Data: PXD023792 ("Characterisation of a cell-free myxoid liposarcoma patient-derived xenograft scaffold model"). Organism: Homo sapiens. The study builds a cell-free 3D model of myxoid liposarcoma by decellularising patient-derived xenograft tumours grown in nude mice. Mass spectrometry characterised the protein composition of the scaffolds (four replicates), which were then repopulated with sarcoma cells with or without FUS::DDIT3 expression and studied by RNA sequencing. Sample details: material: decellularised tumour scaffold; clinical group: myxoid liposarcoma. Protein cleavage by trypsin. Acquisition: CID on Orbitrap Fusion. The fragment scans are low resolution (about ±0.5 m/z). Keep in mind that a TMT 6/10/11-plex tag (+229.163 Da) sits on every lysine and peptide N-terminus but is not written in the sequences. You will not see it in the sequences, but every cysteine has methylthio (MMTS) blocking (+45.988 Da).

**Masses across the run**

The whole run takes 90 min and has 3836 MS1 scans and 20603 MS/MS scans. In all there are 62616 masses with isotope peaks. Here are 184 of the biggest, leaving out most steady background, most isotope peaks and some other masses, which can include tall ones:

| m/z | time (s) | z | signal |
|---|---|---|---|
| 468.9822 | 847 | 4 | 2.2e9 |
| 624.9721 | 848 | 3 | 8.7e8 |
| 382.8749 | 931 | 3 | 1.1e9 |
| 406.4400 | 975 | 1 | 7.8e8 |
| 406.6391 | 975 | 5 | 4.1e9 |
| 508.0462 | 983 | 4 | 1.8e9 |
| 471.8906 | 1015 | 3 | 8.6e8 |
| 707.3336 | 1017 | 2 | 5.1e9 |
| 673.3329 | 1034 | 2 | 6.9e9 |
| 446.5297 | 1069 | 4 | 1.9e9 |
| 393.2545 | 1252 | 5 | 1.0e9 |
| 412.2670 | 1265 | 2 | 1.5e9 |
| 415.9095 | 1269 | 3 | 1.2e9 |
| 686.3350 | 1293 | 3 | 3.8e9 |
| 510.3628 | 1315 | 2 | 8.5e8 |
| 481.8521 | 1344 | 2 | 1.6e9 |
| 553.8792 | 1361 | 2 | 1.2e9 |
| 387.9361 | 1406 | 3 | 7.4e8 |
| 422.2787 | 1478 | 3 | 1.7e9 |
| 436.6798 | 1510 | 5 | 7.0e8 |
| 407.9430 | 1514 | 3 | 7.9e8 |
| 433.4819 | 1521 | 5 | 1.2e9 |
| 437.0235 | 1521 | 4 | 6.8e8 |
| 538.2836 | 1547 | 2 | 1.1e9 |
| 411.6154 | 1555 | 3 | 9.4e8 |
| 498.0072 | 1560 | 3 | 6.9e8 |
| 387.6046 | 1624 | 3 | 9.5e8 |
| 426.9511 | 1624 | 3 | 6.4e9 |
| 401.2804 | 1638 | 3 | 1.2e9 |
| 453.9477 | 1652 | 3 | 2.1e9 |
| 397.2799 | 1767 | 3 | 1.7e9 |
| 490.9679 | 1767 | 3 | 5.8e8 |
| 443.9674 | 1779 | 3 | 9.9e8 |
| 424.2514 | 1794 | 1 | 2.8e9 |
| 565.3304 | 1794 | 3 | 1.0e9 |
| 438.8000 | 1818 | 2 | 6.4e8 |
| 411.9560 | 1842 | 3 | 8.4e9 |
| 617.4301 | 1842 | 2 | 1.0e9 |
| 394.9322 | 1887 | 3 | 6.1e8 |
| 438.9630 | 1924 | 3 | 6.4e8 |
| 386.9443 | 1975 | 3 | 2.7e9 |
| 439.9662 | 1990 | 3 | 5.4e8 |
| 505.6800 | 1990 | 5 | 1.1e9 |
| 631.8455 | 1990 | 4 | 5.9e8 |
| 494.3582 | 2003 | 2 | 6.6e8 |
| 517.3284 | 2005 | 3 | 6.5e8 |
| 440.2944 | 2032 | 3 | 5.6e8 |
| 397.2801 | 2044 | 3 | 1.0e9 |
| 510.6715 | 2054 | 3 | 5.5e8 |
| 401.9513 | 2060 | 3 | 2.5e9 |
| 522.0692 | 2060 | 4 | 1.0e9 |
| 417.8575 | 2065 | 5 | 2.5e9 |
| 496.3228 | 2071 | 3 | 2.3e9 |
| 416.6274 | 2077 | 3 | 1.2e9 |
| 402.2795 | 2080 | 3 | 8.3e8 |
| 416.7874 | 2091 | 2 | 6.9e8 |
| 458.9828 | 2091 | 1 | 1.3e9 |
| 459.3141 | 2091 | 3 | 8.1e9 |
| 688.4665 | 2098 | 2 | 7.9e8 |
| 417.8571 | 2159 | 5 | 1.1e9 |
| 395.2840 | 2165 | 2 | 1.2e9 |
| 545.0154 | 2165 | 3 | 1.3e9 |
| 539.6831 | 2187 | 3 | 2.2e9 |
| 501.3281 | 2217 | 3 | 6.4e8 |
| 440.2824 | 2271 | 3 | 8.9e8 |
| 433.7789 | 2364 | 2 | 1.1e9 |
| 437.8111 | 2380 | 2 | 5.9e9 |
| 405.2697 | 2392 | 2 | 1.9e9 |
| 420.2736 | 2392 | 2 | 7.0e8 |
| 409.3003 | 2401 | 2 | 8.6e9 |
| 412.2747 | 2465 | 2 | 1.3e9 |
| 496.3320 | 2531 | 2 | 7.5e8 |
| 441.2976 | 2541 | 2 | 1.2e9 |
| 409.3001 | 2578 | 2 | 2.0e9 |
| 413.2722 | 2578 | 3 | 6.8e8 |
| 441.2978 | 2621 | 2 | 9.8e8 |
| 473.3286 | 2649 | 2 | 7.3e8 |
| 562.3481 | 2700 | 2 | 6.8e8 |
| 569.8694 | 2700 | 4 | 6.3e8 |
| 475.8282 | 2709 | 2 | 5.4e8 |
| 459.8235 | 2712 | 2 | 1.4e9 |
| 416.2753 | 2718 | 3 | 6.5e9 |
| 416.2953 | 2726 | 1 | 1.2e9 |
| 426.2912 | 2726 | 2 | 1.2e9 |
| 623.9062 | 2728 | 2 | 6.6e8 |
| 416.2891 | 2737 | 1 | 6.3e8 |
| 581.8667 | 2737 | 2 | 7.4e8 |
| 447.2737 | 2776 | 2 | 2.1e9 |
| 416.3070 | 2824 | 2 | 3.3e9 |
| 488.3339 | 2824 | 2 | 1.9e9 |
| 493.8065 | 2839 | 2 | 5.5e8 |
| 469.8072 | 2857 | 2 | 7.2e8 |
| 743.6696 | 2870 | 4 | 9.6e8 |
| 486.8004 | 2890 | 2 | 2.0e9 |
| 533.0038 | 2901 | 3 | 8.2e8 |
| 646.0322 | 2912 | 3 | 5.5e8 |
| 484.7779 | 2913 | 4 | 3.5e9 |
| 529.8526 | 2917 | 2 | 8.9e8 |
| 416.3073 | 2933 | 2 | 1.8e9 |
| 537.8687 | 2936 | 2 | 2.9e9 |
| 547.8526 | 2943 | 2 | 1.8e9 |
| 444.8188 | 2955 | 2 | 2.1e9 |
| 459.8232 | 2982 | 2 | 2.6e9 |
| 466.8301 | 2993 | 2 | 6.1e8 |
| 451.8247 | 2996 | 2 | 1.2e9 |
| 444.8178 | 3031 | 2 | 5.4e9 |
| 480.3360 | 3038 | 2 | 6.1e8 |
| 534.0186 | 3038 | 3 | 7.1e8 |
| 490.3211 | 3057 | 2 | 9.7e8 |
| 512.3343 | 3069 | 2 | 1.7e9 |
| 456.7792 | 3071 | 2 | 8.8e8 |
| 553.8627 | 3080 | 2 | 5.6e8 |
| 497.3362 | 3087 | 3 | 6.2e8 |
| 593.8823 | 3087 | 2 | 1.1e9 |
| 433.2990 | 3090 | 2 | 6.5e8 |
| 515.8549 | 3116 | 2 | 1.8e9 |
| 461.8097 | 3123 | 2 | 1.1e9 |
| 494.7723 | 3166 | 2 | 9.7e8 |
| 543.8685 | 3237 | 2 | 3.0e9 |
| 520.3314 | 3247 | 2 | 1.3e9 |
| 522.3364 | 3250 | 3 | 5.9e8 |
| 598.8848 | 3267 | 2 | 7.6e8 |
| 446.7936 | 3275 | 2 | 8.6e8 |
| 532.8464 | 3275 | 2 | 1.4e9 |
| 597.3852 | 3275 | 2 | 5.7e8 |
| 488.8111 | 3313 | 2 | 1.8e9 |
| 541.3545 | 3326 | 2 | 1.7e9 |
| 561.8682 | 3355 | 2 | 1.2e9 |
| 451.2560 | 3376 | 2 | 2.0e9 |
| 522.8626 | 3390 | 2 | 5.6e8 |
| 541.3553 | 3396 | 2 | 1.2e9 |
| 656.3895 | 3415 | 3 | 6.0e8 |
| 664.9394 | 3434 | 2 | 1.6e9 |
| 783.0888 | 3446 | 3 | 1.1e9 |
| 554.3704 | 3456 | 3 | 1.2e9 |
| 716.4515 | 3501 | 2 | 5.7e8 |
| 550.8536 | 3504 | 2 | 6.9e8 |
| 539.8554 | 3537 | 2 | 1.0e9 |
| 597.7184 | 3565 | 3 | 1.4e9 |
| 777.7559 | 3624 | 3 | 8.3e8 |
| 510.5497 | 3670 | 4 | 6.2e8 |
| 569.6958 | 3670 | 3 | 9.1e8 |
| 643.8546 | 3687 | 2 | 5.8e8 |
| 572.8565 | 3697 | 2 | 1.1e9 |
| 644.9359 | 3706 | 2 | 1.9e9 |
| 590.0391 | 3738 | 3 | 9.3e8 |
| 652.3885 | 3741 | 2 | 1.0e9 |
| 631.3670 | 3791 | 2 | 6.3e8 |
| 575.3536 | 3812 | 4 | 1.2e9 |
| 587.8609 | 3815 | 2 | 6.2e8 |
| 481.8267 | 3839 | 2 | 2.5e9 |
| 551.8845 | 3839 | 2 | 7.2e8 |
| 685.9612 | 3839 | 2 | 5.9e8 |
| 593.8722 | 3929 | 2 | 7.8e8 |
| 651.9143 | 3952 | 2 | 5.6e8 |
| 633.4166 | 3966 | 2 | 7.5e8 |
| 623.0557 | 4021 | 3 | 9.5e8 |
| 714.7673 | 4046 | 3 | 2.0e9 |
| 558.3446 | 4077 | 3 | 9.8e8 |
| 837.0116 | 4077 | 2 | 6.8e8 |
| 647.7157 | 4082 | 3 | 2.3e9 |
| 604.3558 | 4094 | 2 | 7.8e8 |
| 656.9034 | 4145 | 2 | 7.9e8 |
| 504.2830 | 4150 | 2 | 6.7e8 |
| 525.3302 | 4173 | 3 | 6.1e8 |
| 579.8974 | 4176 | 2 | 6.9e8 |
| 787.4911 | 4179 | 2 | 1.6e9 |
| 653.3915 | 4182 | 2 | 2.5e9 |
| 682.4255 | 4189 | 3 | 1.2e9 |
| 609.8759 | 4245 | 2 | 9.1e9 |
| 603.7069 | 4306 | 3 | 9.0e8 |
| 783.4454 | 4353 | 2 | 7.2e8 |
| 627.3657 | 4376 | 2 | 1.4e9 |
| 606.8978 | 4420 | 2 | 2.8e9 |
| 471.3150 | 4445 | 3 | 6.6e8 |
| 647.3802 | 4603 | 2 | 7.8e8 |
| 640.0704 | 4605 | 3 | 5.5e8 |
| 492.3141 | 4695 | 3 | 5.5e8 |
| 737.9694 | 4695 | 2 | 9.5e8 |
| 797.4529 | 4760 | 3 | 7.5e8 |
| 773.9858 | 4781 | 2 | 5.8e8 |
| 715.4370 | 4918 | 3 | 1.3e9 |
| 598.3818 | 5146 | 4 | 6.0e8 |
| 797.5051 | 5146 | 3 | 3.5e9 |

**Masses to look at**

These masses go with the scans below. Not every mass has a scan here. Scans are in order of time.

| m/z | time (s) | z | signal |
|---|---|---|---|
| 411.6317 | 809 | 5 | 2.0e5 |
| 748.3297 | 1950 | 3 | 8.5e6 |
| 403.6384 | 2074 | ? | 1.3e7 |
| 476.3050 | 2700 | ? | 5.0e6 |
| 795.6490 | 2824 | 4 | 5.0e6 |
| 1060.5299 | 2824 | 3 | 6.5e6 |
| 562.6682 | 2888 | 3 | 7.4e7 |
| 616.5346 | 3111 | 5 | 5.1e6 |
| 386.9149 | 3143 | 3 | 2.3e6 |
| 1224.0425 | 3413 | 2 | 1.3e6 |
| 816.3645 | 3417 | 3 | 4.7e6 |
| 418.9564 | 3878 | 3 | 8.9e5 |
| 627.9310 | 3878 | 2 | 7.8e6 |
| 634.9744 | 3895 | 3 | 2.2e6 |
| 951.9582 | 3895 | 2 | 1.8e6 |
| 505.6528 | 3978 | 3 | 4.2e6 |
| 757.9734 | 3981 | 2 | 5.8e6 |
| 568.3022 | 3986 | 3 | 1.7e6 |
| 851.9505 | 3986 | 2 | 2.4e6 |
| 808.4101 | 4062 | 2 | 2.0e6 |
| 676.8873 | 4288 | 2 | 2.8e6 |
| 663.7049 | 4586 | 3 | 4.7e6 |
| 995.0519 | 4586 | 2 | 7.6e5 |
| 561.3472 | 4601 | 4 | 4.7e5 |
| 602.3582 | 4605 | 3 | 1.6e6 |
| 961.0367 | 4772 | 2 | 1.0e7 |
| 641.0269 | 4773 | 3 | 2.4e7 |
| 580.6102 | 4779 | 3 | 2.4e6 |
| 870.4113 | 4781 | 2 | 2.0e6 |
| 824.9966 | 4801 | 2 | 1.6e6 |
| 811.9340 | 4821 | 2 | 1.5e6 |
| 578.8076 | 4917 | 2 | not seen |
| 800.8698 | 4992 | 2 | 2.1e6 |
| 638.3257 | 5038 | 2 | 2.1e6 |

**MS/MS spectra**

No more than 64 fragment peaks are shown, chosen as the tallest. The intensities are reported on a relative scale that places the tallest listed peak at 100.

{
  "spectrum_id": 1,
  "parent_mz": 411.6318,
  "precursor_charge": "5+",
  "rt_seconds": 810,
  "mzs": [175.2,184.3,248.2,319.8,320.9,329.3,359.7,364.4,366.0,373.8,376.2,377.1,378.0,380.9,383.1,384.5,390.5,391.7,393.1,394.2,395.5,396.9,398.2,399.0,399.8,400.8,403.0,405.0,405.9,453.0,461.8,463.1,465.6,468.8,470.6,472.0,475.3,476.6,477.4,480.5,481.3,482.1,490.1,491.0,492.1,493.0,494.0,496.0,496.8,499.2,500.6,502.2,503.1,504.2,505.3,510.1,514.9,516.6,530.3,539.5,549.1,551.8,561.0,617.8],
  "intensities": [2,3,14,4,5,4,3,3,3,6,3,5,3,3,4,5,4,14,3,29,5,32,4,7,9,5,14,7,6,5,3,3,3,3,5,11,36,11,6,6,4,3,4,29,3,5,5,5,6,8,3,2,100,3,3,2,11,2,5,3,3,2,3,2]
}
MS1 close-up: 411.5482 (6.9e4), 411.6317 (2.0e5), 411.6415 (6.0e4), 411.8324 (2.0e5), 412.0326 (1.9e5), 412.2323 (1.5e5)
Assignments: nothing assigned
ID: unidentified

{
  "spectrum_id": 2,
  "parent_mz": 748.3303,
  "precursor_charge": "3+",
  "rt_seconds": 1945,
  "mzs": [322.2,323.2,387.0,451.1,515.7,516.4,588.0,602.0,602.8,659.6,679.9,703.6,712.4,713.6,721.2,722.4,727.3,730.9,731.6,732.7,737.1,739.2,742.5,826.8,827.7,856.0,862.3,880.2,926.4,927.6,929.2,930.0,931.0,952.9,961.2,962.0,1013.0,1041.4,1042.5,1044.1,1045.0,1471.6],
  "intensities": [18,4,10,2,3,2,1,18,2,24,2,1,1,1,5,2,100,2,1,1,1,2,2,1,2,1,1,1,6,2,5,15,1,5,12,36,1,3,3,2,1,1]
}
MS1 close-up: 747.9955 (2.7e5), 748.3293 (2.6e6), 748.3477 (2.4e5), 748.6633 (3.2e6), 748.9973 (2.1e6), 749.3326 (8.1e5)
Assignments: y13-H2O++ 727.3, b10++ 659.6, b9++ 602.0, y2+ 322.2, b16++ 961.2, b5++ 387.0, y8+ 926.4, y6-NH3+ 721.2, b7++ 515.7, y9+ 1041.4, y8+ isotope 927.6, y13+ 1471.6
ID: AAREDEEGDDSTM(+15.99)GPDFR
Estimated confidence: 90%
Alternatives: -

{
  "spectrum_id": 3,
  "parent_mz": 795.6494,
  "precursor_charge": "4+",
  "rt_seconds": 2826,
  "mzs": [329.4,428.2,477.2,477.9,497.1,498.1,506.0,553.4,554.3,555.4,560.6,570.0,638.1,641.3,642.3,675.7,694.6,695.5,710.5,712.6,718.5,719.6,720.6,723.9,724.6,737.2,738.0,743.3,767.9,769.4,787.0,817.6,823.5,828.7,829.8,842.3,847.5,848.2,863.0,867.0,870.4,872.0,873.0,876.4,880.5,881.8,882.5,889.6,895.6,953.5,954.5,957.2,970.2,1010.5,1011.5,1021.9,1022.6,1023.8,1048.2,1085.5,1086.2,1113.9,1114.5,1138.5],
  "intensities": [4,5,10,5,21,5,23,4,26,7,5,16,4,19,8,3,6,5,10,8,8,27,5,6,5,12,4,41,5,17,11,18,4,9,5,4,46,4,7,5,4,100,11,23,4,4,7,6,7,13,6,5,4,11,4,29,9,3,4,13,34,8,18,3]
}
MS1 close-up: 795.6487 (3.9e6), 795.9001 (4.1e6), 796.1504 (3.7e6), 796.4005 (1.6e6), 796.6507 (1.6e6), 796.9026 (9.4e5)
Assignments: b25+++ 847.5, b21+++ 743.3, b19++ 1021.9, y6+ 554.3, y12++ 506.0, b26+++ 876.4, y7+ 641.3, b21++ 1114.5, y9+ 769.4, y13++ 570.0, y11+ 953.5, b20++ 1085.5, y12+ 1010.5, y11++ 477.2, y7+ isotope 642.3, y6+ isotope 555.4, y11+ isotope 954.5, y12+ isotope 1011.5, y13+ 1138.5
ID: HRGFSGLQGPPGPPGSPGEQGPSGASGPAGPR
Estimated confidence: 90%
Alternatives: -

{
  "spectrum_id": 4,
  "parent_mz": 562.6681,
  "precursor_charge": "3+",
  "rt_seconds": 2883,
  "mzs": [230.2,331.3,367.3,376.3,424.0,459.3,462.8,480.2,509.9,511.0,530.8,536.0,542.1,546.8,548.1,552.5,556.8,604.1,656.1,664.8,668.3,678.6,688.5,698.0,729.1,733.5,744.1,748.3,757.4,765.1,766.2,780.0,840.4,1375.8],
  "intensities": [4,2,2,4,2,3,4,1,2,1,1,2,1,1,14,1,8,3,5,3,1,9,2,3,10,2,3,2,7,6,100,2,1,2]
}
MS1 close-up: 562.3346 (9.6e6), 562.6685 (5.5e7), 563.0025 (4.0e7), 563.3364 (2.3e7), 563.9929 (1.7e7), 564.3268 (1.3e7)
Assignments: y8++ 678.6, p-H2O+++ 556.8, b8++ 656.1, y1+ 376.3, y7++ 604.1, y4++ 459.3, y3++ 424.0, y5++ 509.9, b1+ 331.3, y2+ 733.5, b6+ 840.4, b2+ 480.2, b4+ 668.3
ID: TCSTTALKK
Estimated confidence: 99%
Alternatives: -

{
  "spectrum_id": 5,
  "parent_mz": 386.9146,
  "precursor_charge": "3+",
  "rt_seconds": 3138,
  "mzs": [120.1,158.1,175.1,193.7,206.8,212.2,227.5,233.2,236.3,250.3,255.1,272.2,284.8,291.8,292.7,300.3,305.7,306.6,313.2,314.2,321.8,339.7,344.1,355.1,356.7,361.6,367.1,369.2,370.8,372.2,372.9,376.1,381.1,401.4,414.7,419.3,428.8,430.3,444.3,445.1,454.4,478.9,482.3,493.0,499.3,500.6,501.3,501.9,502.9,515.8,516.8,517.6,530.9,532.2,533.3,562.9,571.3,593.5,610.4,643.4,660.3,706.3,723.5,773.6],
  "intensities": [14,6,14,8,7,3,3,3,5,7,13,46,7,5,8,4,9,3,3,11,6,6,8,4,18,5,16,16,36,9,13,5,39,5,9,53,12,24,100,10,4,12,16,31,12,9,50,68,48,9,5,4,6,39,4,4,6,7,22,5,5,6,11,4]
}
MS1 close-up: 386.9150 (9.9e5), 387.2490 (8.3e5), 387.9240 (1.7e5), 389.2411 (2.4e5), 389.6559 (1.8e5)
Assignments: b5++ 444.3, y3+ 419.3, y2+ 272.2, p-H2O+++ 381.1, y4+ 532.2, b4++ 370.8, b6++ 493.0, b3-NH3+ 610.4, b2-NH3+ 482.3, y1+ 175.1, F immonium 120.1, y2-NH3+ 255.1, b2+ 499.3, b3++ 314.2, y1-NH3+ 158.1, y5+ 660.3, y5-NH3+ 643.4, y4+ isotope 533.3
ID: RLQLFPR
Estimated confidence: 99%
Alternatives: -

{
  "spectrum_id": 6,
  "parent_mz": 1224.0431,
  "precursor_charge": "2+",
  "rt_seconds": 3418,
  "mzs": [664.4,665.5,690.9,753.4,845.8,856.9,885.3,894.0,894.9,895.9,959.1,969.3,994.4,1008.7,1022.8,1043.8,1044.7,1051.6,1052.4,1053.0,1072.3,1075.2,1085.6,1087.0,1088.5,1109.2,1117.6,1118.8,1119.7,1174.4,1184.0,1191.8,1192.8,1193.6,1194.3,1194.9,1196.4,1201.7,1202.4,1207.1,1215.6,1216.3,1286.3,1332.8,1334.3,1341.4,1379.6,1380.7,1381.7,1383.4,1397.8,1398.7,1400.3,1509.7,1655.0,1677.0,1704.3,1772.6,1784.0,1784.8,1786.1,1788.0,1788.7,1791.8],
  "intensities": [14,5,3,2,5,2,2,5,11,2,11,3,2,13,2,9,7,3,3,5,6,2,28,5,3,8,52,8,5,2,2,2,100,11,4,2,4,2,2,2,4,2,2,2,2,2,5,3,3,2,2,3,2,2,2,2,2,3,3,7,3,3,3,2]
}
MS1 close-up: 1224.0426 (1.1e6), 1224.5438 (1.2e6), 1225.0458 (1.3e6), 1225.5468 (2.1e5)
Assignments: b4+ 664.4, b16++ 1043.8, b4+ isotope 665.5, b7+ 1051.6
ID: ATFDEEEGRDEYDEVAM(+15.99)PV
Estimated confidence: 90%
Alternatives: -

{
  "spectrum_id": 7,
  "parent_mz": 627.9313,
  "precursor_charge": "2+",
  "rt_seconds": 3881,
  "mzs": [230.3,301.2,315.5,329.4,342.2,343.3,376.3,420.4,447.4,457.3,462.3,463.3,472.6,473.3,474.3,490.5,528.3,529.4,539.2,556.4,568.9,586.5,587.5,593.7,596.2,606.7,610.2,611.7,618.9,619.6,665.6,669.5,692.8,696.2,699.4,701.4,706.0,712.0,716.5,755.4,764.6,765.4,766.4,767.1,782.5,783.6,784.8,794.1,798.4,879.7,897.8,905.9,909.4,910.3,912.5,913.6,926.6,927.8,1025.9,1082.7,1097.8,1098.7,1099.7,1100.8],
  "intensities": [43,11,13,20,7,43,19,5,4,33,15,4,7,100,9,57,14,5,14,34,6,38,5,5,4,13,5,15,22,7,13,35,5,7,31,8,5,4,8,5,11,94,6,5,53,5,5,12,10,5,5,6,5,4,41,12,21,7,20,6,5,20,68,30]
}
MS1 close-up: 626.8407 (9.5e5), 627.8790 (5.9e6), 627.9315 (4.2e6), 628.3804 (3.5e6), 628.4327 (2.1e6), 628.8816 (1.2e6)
Assignments: y2+ 473.3, b5+ 782.5, y3+ 586.5, b4+ 669.5, b3+ 556.4, b2+ 457.3, y4+ 699.4, p-H2O++ 618.9, y6+ 926.6, b1+ 329.4, y1+ 376.3, a3+ 528.3, b5-H2O+ 764.6, a1+ 301.2, y5+ 798.4, y2+ isotope 474.3, y6+ isotope 927.8, b6+ 879.7, b5+ isotope 783.6, y3+ isotope 587.5
ID: VQVILPK
Estimated confidence: 99%
Alternatives: -

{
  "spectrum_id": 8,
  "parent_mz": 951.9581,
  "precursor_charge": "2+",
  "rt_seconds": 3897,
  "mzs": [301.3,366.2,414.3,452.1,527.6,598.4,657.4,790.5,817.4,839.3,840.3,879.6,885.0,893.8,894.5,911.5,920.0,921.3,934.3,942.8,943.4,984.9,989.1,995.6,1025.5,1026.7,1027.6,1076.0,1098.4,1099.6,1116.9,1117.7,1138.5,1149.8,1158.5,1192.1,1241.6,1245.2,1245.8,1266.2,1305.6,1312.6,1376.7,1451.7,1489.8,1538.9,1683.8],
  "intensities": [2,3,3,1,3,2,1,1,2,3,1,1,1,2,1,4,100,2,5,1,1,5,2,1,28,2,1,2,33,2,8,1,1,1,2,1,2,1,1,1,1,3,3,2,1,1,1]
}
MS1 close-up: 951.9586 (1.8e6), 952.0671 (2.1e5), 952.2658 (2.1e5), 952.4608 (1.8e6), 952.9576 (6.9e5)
Assignments: b3+ 527.6, b2+ 414.3, y11+ 1376.7
ID: ALLAM(+15.99)YTNQAEQCR
Estimated confidence: 90%
Alternatives: -

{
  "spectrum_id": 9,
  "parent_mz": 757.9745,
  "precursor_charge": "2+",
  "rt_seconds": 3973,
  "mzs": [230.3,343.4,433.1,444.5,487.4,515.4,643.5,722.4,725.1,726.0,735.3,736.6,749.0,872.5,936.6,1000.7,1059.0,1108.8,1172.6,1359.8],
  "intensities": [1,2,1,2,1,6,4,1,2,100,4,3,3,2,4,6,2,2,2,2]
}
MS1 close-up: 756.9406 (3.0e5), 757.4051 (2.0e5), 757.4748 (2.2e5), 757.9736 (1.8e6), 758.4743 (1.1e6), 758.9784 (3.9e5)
Assignments: b3+ 515.4, y7+ 1000.7, y4+ 643.5, p-H2O++ 749.0, b2+ 444.5, b1+ 343.4, b6+ 872.5, y9+ 1172.6, a3+ 487.4
ID: ITAPLM(+15.99)PLGK
Estimated confidence: 99%
Alternatives: -

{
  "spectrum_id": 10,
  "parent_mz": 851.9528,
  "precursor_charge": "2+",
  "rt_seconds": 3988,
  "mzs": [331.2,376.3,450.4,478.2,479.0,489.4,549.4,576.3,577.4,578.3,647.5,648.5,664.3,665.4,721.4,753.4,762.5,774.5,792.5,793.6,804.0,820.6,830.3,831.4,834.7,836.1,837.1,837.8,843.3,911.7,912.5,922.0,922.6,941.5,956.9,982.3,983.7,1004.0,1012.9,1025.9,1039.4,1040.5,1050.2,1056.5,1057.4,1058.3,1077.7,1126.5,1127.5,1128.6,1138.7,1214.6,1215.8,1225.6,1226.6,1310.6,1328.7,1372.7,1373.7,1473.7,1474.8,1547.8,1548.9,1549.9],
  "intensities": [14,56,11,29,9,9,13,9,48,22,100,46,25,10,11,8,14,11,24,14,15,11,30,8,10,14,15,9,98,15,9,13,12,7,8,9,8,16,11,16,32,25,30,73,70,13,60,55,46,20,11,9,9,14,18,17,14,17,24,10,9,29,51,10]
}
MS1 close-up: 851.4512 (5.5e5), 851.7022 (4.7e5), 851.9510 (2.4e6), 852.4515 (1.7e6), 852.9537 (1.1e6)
Assignments: y4+ 647.5, p-H2O++ 843.3, b8+ 1056.5, y1+ 376.3, y9+ 1126.5, b3+ 577.4, y4+ isotope 648.5, y8+ 1039.4, b2+ 478.2, b4+ 664.3, y8+ isotope 1040.5, b6+ 792.5, b3+ isotope 578.3, y11+ 1372.7, b1+ 331.2, b6+ isotope 793.6, y5+ 762.5, y10+ 1225.6, a3+ 549.4, b6-H2O+ 774.5, a2+ 450.4, b5+ 721.4, b4+ isotope 665.4, b2+ isotope 479.0, b10+ 1214.6, y2+ 489.4, y7+ 982.3, y3+ 576.3, b7+ 941.5
ID: TFVSGACDASIK
Estimated confidence: 99%
Alternatives: -

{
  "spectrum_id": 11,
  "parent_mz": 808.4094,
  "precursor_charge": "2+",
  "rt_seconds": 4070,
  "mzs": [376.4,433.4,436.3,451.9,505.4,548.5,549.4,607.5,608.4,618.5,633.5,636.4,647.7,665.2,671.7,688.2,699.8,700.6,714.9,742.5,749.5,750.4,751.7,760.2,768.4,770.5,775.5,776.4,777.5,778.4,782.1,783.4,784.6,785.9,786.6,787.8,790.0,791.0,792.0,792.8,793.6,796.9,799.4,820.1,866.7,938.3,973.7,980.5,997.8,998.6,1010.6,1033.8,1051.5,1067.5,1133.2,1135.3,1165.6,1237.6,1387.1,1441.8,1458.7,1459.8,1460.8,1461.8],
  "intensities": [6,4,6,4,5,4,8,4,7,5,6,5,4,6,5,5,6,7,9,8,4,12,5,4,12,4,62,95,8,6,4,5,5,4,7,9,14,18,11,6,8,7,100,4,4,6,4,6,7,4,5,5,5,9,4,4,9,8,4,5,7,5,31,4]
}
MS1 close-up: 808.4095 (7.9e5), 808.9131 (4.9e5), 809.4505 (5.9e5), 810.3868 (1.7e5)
Assignments: p-H2O++ 799.4, b5+ 750.4, b9+ 1165.6, y9+ 1067.5, b3+ 549.4, y11+ 1237.6, a4+ 608.4, y8+ 980.5, b7+ 938.3, b2+ 436.3, b11+ 1441.8, b4-H2O+ 618.5, b4+ 636.4, b8+ 1051.5
ID: CGLSNSTLNYLR
Estimated confidence: 99%
Alternatives: -

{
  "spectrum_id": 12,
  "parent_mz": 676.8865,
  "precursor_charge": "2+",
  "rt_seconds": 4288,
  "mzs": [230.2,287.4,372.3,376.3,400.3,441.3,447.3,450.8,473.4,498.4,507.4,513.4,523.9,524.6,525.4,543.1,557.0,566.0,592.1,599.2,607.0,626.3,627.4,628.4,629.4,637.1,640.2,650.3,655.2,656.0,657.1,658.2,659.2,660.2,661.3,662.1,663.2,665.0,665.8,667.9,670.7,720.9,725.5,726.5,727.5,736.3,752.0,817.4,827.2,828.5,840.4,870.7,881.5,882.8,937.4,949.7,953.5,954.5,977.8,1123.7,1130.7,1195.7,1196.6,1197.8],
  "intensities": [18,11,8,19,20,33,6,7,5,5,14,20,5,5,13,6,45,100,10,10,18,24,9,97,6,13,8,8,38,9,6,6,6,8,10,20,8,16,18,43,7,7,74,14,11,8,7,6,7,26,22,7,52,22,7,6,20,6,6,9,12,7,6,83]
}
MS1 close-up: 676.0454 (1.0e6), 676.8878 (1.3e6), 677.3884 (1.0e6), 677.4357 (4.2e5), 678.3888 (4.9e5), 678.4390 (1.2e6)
Assignments: b4+ 628.4, y4+ 725.5, p-H2O++ 667.9, b6+ 828.5, y3+ 626.3, y5+ 840.4, b3+ 513.4, y6+ 953.5, b2+ 400.3, y1+ 376.3, y4+ isotope 726.5, y2-H2O+ 507.4, y2+ 525.4, b5+ 727.5, b1+ 287.4, y3+ isotope 627.4, a2+ 372.3, b4+ isotope 629.4, y6+ isotope 954.5
ID: GLLDVTCK
Estimated confidence: 99%
Alternatives: -

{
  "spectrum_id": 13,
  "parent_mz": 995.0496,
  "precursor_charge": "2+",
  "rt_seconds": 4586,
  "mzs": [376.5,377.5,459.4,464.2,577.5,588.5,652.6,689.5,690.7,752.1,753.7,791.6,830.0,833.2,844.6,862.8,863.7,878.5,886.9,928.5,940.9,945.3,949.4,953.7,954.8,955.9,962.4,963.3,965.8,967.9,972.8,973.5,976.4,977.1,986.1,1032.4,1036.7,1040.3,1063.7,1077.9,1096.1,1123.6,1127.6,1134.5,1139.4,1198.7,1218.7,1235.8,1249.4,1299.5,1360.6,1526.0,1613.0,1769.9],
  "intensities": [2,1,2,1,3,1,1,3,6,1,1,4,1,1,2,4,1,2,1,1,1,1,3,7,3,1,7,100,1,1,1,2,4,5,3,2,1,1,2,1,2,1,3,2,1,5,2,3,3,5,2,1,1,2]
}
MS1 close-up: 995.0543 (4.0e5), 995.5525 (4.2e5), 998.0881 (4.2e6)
Assignments: y6+ 953.7, b4+ 690.7, y9+ 1198.7, b5+ 791.6, b6+ 862.8, y6+ isotope 954.8, p-H2O++ 986.1, b3+ 577.5, y8+ 1127.6, y1+ 376.5, b10-H2O+ 1218.7, b6+ isotope 863.7
ID: FSLLTASSSITEM(+15.99)K
Estimated confidence: 99%
Alternatives: -

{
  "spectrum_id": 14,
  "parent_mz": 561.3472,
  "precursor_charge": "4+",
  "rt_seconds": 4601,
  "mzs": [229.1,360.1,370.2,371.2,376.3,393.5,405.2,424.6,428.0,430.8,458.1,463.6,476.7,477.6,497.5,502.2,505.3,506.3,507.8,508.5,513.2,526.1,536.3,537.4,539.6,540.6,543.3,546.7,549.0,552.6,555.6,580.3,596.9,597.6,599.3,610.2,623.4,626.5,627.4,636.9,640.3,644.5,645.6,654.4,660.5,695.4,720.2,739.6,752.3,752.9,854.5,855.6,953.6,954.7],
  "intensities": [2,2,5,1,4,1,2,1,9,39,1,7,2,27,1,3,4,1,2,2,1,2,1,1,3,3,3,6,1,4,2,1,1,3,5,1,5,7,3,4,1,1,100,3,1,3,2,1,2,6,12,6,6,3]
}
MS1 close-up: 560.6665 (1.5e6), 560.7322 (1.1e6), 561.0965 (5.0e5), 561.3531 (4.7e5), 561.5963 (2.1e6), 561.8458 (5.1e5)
Assignments: y7++ 645.6, y7+++ 430.8, b7++ 477.6, b6+ 854.5, b6++ 428.0, b4+ 626.5, b7+ 953.6, b6+ isotope 855.6, y1+ 376.3, y2+ 505.3, b4+ isotope 627.4, b7+ isotope 954.7, y2+ isotope 506.3
ID: VLALLDVPDKSQEK
Estimated confidence: 99%
Alternatives: -

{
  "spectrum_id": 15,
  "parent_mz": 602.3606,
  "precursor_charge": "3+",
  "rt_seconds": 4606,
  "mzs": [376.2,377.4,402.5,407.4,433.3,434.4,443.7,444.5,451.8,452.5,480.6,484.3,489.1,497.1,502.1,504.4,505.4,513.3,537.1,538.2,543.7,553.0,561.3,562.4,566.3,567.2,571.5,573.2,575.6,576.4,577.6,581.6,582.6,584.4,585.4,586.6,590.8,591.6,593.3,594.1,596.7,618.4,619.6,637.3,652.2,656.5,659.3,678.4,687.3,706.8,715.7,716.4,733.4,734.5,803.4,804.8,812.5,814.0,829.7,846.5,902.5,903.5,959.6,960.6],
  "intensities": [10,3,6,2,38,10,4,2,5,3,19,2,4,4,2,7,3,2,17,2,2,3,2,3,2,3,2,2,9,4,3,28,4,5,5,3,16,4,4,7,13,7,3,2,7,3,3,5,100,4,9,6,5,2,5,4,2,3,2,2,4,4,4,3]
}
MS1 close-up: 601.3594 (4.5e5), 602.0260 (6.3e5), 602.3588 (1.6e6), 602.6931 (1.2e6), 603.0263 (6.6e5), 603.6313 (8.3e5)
Assignments: b11++ 687.3, y2+ 433.3, b7++ 480.6, b8++ 537.1, p-H2O+++ 596.7, y2+ isotope 434.4, y1+ 376.2, y9++ 575.6, b12++ 715.7, y3+ 504.4, y4+ 618.4, y5-NH3+ 716.4, y5+ 733.4, b5+ 803.4, y7+ 903.5, b6+ 902.5, b7+ 959.6, y3+ isotope 505.4, y4+ isotope 619.6, y1+ isotope 377.4, b4+ 656.5, y6+ 846.5, y5+ isotope 734.5
ID: VTLLM(+15.99)VGLDNAGK
Estimated confidence: 99%
Alternatives: -

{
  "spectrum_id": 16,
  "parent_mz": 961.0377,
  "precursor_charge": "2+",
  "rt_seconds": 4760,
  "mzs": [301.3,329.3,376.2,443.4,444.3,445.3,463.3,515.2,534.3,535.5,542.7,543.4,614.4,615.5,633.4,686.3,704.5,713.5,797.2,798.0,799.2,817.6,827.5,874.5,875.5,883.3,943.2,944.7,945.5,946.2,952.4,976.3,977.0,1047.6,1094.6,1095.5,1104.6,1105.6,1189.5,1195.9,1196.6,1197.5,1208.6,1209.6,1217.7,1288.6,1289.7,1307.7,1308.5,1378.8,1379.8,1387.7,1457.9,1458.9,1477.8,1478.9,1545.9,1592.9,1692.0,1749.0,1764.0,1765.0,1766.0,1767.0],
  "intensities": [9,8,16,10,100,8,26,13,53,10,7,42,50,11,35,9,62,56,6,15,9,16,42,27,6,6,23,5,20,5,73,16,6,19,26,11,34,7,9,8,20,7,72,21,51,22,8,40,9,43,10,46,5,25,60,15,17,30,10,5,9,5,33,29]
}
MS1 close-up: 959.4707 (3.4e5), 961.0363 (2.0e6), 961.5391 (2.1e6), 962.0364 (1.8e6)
Assignments: b2+ 444.3, p-H2O++ 952.4, y10+ 1208.6, y5+ 704.5, y13+ 1477.8, b5+ 713.5, y3+ 534.3, b10+ 1217.7, b4+ 614.4, b12+ 1387.7, y12+ 1378.8, b3+ 543.4, b6+ 827.5, y11+ 1307.7, y4+ 633.4, b9+ 1104.6, y14+ 1592.9, y7+ 874.5, y9+ 1094.6, y2+ 463.3, b13+ 1458.9, b11+ 1288.6, y10+ isotope 1209.6, y8+ 945.5, b8+ 1047.6, b14+ 1545.9, y1+ 376.2, y6+ 817.6, y13+ isotope 1478.9, y9+ isotope 1095.5, y3+ isotope 535.5, y12+ isotope 1379.8, a1+ 301.3, y11+ isotope 1308.5, b1+ 329.3, b9+ isotope 1105.6, y7+ isotope 875.5, y14++ 797.2
ID: VDVAVNCAGIAVASK
Estimated confidence: 99%
Alternatives: -

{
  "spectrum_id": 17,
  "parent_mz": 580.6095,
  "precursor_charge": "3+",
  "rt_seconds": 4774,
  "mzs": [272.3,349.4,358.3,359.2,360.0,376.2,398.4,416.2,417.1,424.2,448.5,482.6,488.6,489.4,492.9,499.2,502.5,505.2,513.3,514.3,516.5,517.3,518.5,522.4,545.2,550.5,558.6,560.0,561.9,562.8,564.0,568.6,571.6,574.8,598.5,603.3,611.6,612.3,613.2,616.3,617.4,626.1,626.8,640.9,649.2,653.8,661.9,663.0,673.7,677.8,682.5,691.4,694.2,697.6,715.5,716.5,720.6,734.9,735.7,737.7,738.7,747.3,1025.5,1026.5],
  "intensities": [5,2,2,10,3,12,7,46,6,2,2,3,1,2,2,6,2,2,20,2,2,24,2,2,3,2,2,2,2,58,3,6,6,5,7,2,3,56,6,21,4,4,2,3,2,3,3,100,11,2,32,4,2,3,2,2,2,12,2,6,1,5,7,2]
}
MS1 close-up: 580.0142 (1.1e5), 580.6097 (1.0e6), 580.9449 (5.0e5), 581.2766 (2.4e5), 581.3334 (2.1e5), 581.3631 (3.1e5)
Assignments: b10++ 663.0, b8++ 562.8, b9++ 612.3, y4+ 416.2, b11-H2O++ 682.5, y5+ 517.3, y6+ 616.3, b7++ 513.3, b12++ 734.9, y3+ 359.2, b7+ 1025.5, y4+ isotope 417.1, b5+ 747.3, y2+ 272.3, b11++ 691.4, y6+ isotope 617.4, b10-H2O++ 653.8, y3+ isotope 360.0, y7+ 715.5, b9-H2O++ 603.3, b7+ isotope 1026.5
ID: CLPSACEVVTGSPR
Estimated confidence: 99%
Alternatives: -

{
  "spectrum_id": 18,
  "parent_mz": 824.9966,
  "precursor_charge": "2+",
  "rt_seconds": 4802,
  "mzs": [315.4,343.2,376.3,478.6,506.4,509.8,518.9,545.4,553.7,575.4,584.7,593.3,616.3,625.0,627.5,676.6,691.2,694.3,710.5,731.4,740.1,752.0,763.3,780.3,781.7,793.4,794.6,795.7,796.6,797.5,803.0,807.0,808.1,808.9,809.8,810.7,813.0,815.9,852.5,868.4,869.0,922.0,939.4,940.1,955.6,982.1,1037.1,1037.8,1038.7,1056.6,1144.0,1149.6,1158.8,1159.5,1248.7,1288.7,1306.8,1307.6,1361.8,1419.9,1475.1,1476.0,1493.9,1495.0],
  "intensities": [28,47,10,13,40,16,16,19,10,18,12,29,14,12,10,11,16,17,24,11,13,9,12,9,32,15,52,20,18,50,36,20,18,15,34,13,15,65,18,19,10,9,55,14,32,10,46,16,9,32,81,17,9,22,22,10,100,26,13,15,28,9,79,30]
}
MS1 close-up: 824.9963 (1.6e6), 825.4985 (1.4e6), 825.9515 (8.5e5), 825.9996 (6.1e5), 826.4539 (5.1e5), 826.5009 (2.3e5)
Assignments: y12+ 1306.8, y11+ 1144.0, p-H2O++ 815.9, b7+ 939.4, y7+ 797.5, b1+ 343.2, b2+ 506.4, y10+ 1056.6, b5+ 781.7, y9+ 955.6, b3+ 593.3, a1+ 315.4, b12+ 1475.1, y12+ isotope 1307.6, y6+ 710.5, b10+ 1248.7, y8+ 868.4, b6+ 852.5, b3-H2O+ 575.4, b9+ 1149.6, b4+ 694.3, b11+ 1361.8, b5-H2O+ 763.3, b4-H2O+ 676.6, y12-H2O+ 1288.7, b12+ isotope 1476.0
ID: LYSTSASPLVLLR
Estimated confidence: 99%
Alternatives: -

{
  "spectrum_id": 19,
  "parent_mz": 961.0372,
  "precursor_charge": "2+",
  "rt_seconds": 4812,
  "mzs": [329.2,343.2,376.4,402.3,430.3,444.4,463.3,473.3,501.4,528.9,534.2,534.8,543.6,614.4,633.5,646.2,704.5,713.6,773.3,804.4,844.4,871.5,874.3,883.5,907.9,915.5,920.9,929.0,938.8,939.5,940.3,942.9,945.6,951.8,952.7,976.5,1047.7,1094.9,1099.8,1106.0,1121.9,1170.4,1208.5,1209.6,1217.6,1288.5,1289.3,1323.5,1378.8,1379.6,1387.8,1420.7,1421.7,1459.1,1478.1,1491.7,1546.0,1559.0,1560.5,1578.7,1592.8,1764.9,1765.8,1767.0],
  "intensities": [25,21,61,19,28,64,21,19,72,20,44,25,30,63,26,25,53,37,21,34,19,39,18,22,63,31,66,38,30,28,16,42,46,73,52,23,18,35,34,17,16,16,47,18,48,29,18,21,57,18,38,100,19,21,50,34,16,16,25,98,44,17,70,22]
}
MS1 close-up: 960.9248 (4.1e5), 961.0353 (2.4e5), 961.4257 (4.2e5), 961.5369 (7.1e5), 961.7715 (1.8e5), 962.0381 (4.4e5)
The same precursor as scan 16. Shared peaks include that scan's y4+, y5+, y8+, y9+, y10+, y12+, y13+ and y14+.
Assignments: p-H2O++ 951.8, b2+ 444.4, b4+ 614.4, y1+ 376.4, y12+ 1378.8, y5+ 704.5, y13+ 1478.1, b10+ 1217.6, y10+ 1208.5, y8+ 945.6, y14+ 1592.8, y3+ 534.2, b12+ 1387.8, b5+ 713.6, y9+ 1094.9, b3+ 543.6, b11+ 1288.5, y4+ 633.5, b1+ 329.2, b7+ 976.5, y2+ 463.3, y8++ 473.3, b8+ 1047.7, y12+ isotope 1379.6, b11+ isotope 1289.3, y10+ isotope 1209.6, b14+ 1546.0
ID: VDVAVNCAGIAVASK
Estimated confidence: 99%
Alternatives: -

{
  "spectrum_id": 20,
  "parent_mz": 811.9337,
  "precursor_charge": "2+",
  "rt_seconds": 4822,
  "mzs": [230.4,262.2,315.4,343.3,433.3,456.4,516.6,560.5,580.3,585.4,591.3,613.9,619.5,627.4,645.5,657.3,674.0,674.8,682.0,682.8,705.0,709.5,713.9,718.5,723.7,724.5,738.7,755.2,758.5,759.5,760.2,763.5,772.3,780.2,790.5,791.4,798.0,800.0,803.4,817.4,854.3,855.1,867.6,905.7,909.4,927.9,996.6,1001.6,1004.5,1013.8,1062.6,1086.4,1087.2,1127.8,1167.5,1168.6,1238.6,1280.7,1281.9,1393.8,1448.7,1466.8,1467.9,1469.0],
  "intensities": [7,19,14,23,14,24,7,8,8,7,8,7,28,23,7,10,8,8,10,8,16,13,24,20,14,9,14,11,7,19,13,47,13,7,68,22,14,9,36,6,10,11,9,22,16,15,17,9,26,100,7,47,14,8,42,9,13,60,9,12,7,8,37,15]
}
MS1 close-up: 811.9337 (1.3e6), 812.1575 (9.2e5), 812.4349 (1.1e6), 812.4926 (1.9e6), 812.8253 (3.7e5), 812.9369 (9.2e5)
Assignments: y10+ 1280.7, y9+ 1167.5, p-H2O++ 803.4, b3+ 619.5, y8+ 1004.5, b2+ 456.4, b1+ 343.3, y5+ 627.4, b4+ 718.5, b6+ 996.6, a1+ 315.4, b8+ 1238.6, y10+ isotope 1281.9, b5+ 867.6, y9+ isotope 1168.6, b10+ 1448.7
ID: ILYVCENQPLR
Estimated confidence: 99%
Alternatives: -

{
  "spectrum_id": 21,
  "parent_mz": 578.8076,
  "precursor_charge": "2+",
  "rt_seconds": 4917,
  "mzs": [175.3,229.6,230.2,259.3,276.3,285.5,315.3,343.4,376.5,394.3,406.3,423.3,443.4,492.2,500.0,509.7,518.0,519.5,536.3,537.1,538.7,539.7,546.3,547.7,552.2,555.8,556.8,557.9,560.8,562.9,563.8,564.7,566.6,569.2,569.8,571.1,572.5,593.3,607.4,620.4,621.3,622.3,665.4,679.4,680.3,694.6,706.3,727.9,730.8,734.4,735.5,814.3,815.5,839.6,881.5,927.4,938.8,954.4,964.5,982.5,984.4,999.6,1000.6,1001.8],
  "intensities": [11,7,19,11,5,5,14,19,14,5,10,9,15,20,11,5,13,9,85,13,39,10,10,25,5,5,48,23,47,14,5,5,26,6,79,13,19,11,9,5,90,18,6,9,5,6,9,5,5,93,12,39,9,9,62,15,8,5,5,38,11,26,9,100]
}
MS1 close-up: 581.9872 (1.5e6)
Assignments: b4+ 734.4, b3+ 621.3, y4+ 536.3, p-H2O++ 569.8, b5+ 881.5, y6+ 814.3, b6+ 982.5, b2+ 492.2, b1+ 343.4, b3+ isotope 622.3, a1+ 315.3, y4+ isotope 537.1, b4+ isotope 735.5, a3+ 593.3, y3+ 423.3, y6+ isotope 815.5, y5+ 665.4, a6+ 954.4, b6-H2O+ 964.5, y2+ 276.3
ID: LCEIFTR
Estimated confidence: 99%
Alternatives: -

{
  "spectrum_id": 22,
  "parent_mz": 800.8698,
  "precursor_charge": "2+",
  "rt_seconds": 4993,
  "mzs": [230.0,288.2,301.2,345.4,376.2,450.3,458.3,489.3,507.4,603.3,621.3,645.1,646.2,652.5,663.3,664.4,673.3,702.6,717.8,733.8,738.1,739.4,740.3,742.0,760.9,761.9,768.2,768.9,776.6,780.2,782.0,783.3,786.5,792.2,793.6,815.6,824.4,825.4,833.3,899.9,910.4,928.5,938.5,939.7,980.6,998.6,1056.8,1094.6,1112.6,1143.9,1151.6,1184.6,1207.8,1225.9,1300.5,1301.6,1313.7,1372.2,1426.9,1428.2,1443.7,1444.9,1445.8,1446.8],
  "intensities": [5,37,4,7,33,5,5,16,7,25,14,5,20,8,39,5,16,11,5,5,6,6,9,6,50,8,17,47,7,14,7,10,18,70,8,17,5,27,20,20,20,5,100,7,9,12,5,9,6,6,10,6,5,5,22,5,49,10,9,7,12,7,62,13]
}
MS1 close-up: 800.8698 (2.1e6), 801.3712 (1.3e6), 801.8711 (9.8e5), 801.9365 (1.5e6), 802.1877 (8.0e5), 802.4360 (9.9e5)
Assignments: b7+ 938.5, p-H2O++ 792.2, b10+ 1313.7, y5+ 663.3, y2+ 288.2, b6+ 825.4, b4-H2O+ 603.3, y11+ 1300.5, y7+ 833.3, y5-NH3+ 646.2, a7+ 910.4, b5+ 768.2, b3-H2O+ 489.3, b4+ 621.3, y10+ 1151.6, b11+ 1426.9, y8+ 980.6, a5+ 740.3, y9+ 1094.6, b3+ 507.4, b9+ 1184.6, y11+ isotope 1301.6, y5+ isotope 664.4, b2+ 450.3, b1+ 301.2
ID: ACGNFGIPCELR
Estimated confidence: 99%
Alternatives: -

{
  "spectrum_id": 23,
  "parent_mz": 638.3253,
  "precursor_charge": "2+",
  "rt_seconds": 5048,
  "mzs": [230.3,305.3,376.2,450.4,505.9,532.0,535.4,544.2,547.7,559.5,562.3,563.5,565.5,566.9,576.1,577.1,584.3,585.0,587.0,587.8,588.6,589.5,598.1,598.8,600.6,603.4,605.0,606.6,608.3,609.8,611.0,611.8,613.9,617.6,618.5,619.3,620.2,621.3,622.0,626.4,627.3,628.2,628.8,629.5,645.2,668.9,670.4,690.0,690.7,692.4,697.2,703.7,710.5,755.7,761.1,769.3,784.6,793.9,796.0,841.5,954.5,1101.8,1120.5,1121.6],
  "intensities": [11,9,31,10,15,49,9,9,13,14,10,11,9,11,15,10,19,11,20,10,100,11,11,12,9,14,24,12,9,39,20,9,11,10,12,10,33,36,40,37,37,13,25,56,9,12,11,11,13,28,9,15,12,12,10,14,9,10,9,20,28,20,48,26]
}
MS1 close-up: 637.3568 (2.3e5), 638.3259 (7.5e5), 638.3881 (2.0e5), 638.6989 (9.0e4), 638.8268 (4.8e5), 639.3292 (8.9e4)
Assignments: p-H2O++ 629.5, b6+ 954.5, b4+ 692.4, b5+ 841.5, y4+ 584.3, b3+ 563.5, b2+ 450.4, a3+ 535.4
ID: YGLECLFR
Estimated confidence: 90%
Alternatives: -

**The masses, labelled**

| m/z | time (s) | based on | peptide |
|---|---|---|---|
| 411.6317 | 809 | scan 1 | unlabelled |
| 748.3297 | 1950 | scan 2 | AAREDEEGDDSTM(+15.99)GPDFR |
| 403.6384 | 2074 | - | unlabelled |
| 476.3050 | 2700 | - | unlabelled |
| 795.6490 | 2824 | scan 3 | HRGFSGLQGPPGPPGSPGEQGPSGASGPAGPR |
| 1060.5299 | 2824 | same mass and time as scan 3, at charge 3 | HRGFSGLQGPPGPPGSPGEQGPSGASGPAGPR |
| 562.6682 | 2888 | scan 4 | TCSTTALKK |
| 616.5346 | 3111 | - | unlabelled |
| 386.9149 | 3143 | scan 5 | RLQLFPR |
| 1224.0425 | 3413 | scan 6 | ATFDEEEGRDEYDEVAM(+15.99)PV |
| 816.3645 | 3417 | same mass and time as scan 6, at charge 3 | ATFDEEEGRDEYDEVAM(+15.99)PV |
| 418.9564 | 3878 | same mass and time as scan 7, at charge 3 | VQVILPK |
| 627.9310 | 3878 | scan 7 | VQVILPK |
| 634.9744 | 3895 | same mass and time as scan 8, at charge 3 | ALLAM(+15.99)YTNQAEQCR |
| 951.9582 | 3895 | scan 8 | ALLAM(+15.99)YTNQAEQCR |
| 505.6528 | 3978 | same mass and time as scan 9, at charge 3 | ITAPLM(+15.99)PLGK |
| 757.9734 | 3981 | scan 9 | ITAPLM(+15.99)PLGK |
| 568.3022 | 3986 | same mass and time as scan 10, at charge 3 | TFVSGACDASIK |
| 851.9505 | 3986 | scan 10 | TFVSGACDASIK |
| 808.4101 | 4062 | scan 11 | CGLSNSTLNYLR |
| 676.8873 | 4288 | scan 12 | GLLDVTCK |
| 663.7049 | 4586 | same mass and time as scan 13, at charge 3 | FSLLTASSSITEM(+15.99)K |
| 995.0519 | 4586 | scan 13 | FSLLTASSSITEM(+15.99)K |
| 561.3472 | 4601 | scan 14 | VLALLDVPDKSQEK |
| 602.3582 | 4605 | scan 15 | VTLLM(+15.99)VGLDNAGK |
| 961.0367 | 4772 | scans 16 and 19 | VDVAVNCAGIAVASK |
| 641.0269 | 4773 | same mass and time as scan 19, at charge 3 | VDVAVNCAGIAVASK |
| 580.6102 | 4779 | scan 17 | CLPSACEVVTGSPR |
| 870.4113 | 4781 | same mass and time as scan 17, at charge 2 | CLPSACEVVTGSPR |
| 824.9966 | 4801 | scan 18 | LYSTSASPLVLLR |
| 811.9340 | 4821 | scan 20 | ILYVCENQPLR |
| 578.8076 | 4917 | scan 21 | LCEIFTR |
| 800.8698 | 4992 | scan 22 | ACGNFGIPCELR |
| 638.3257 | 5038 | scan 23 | YGLECLFR |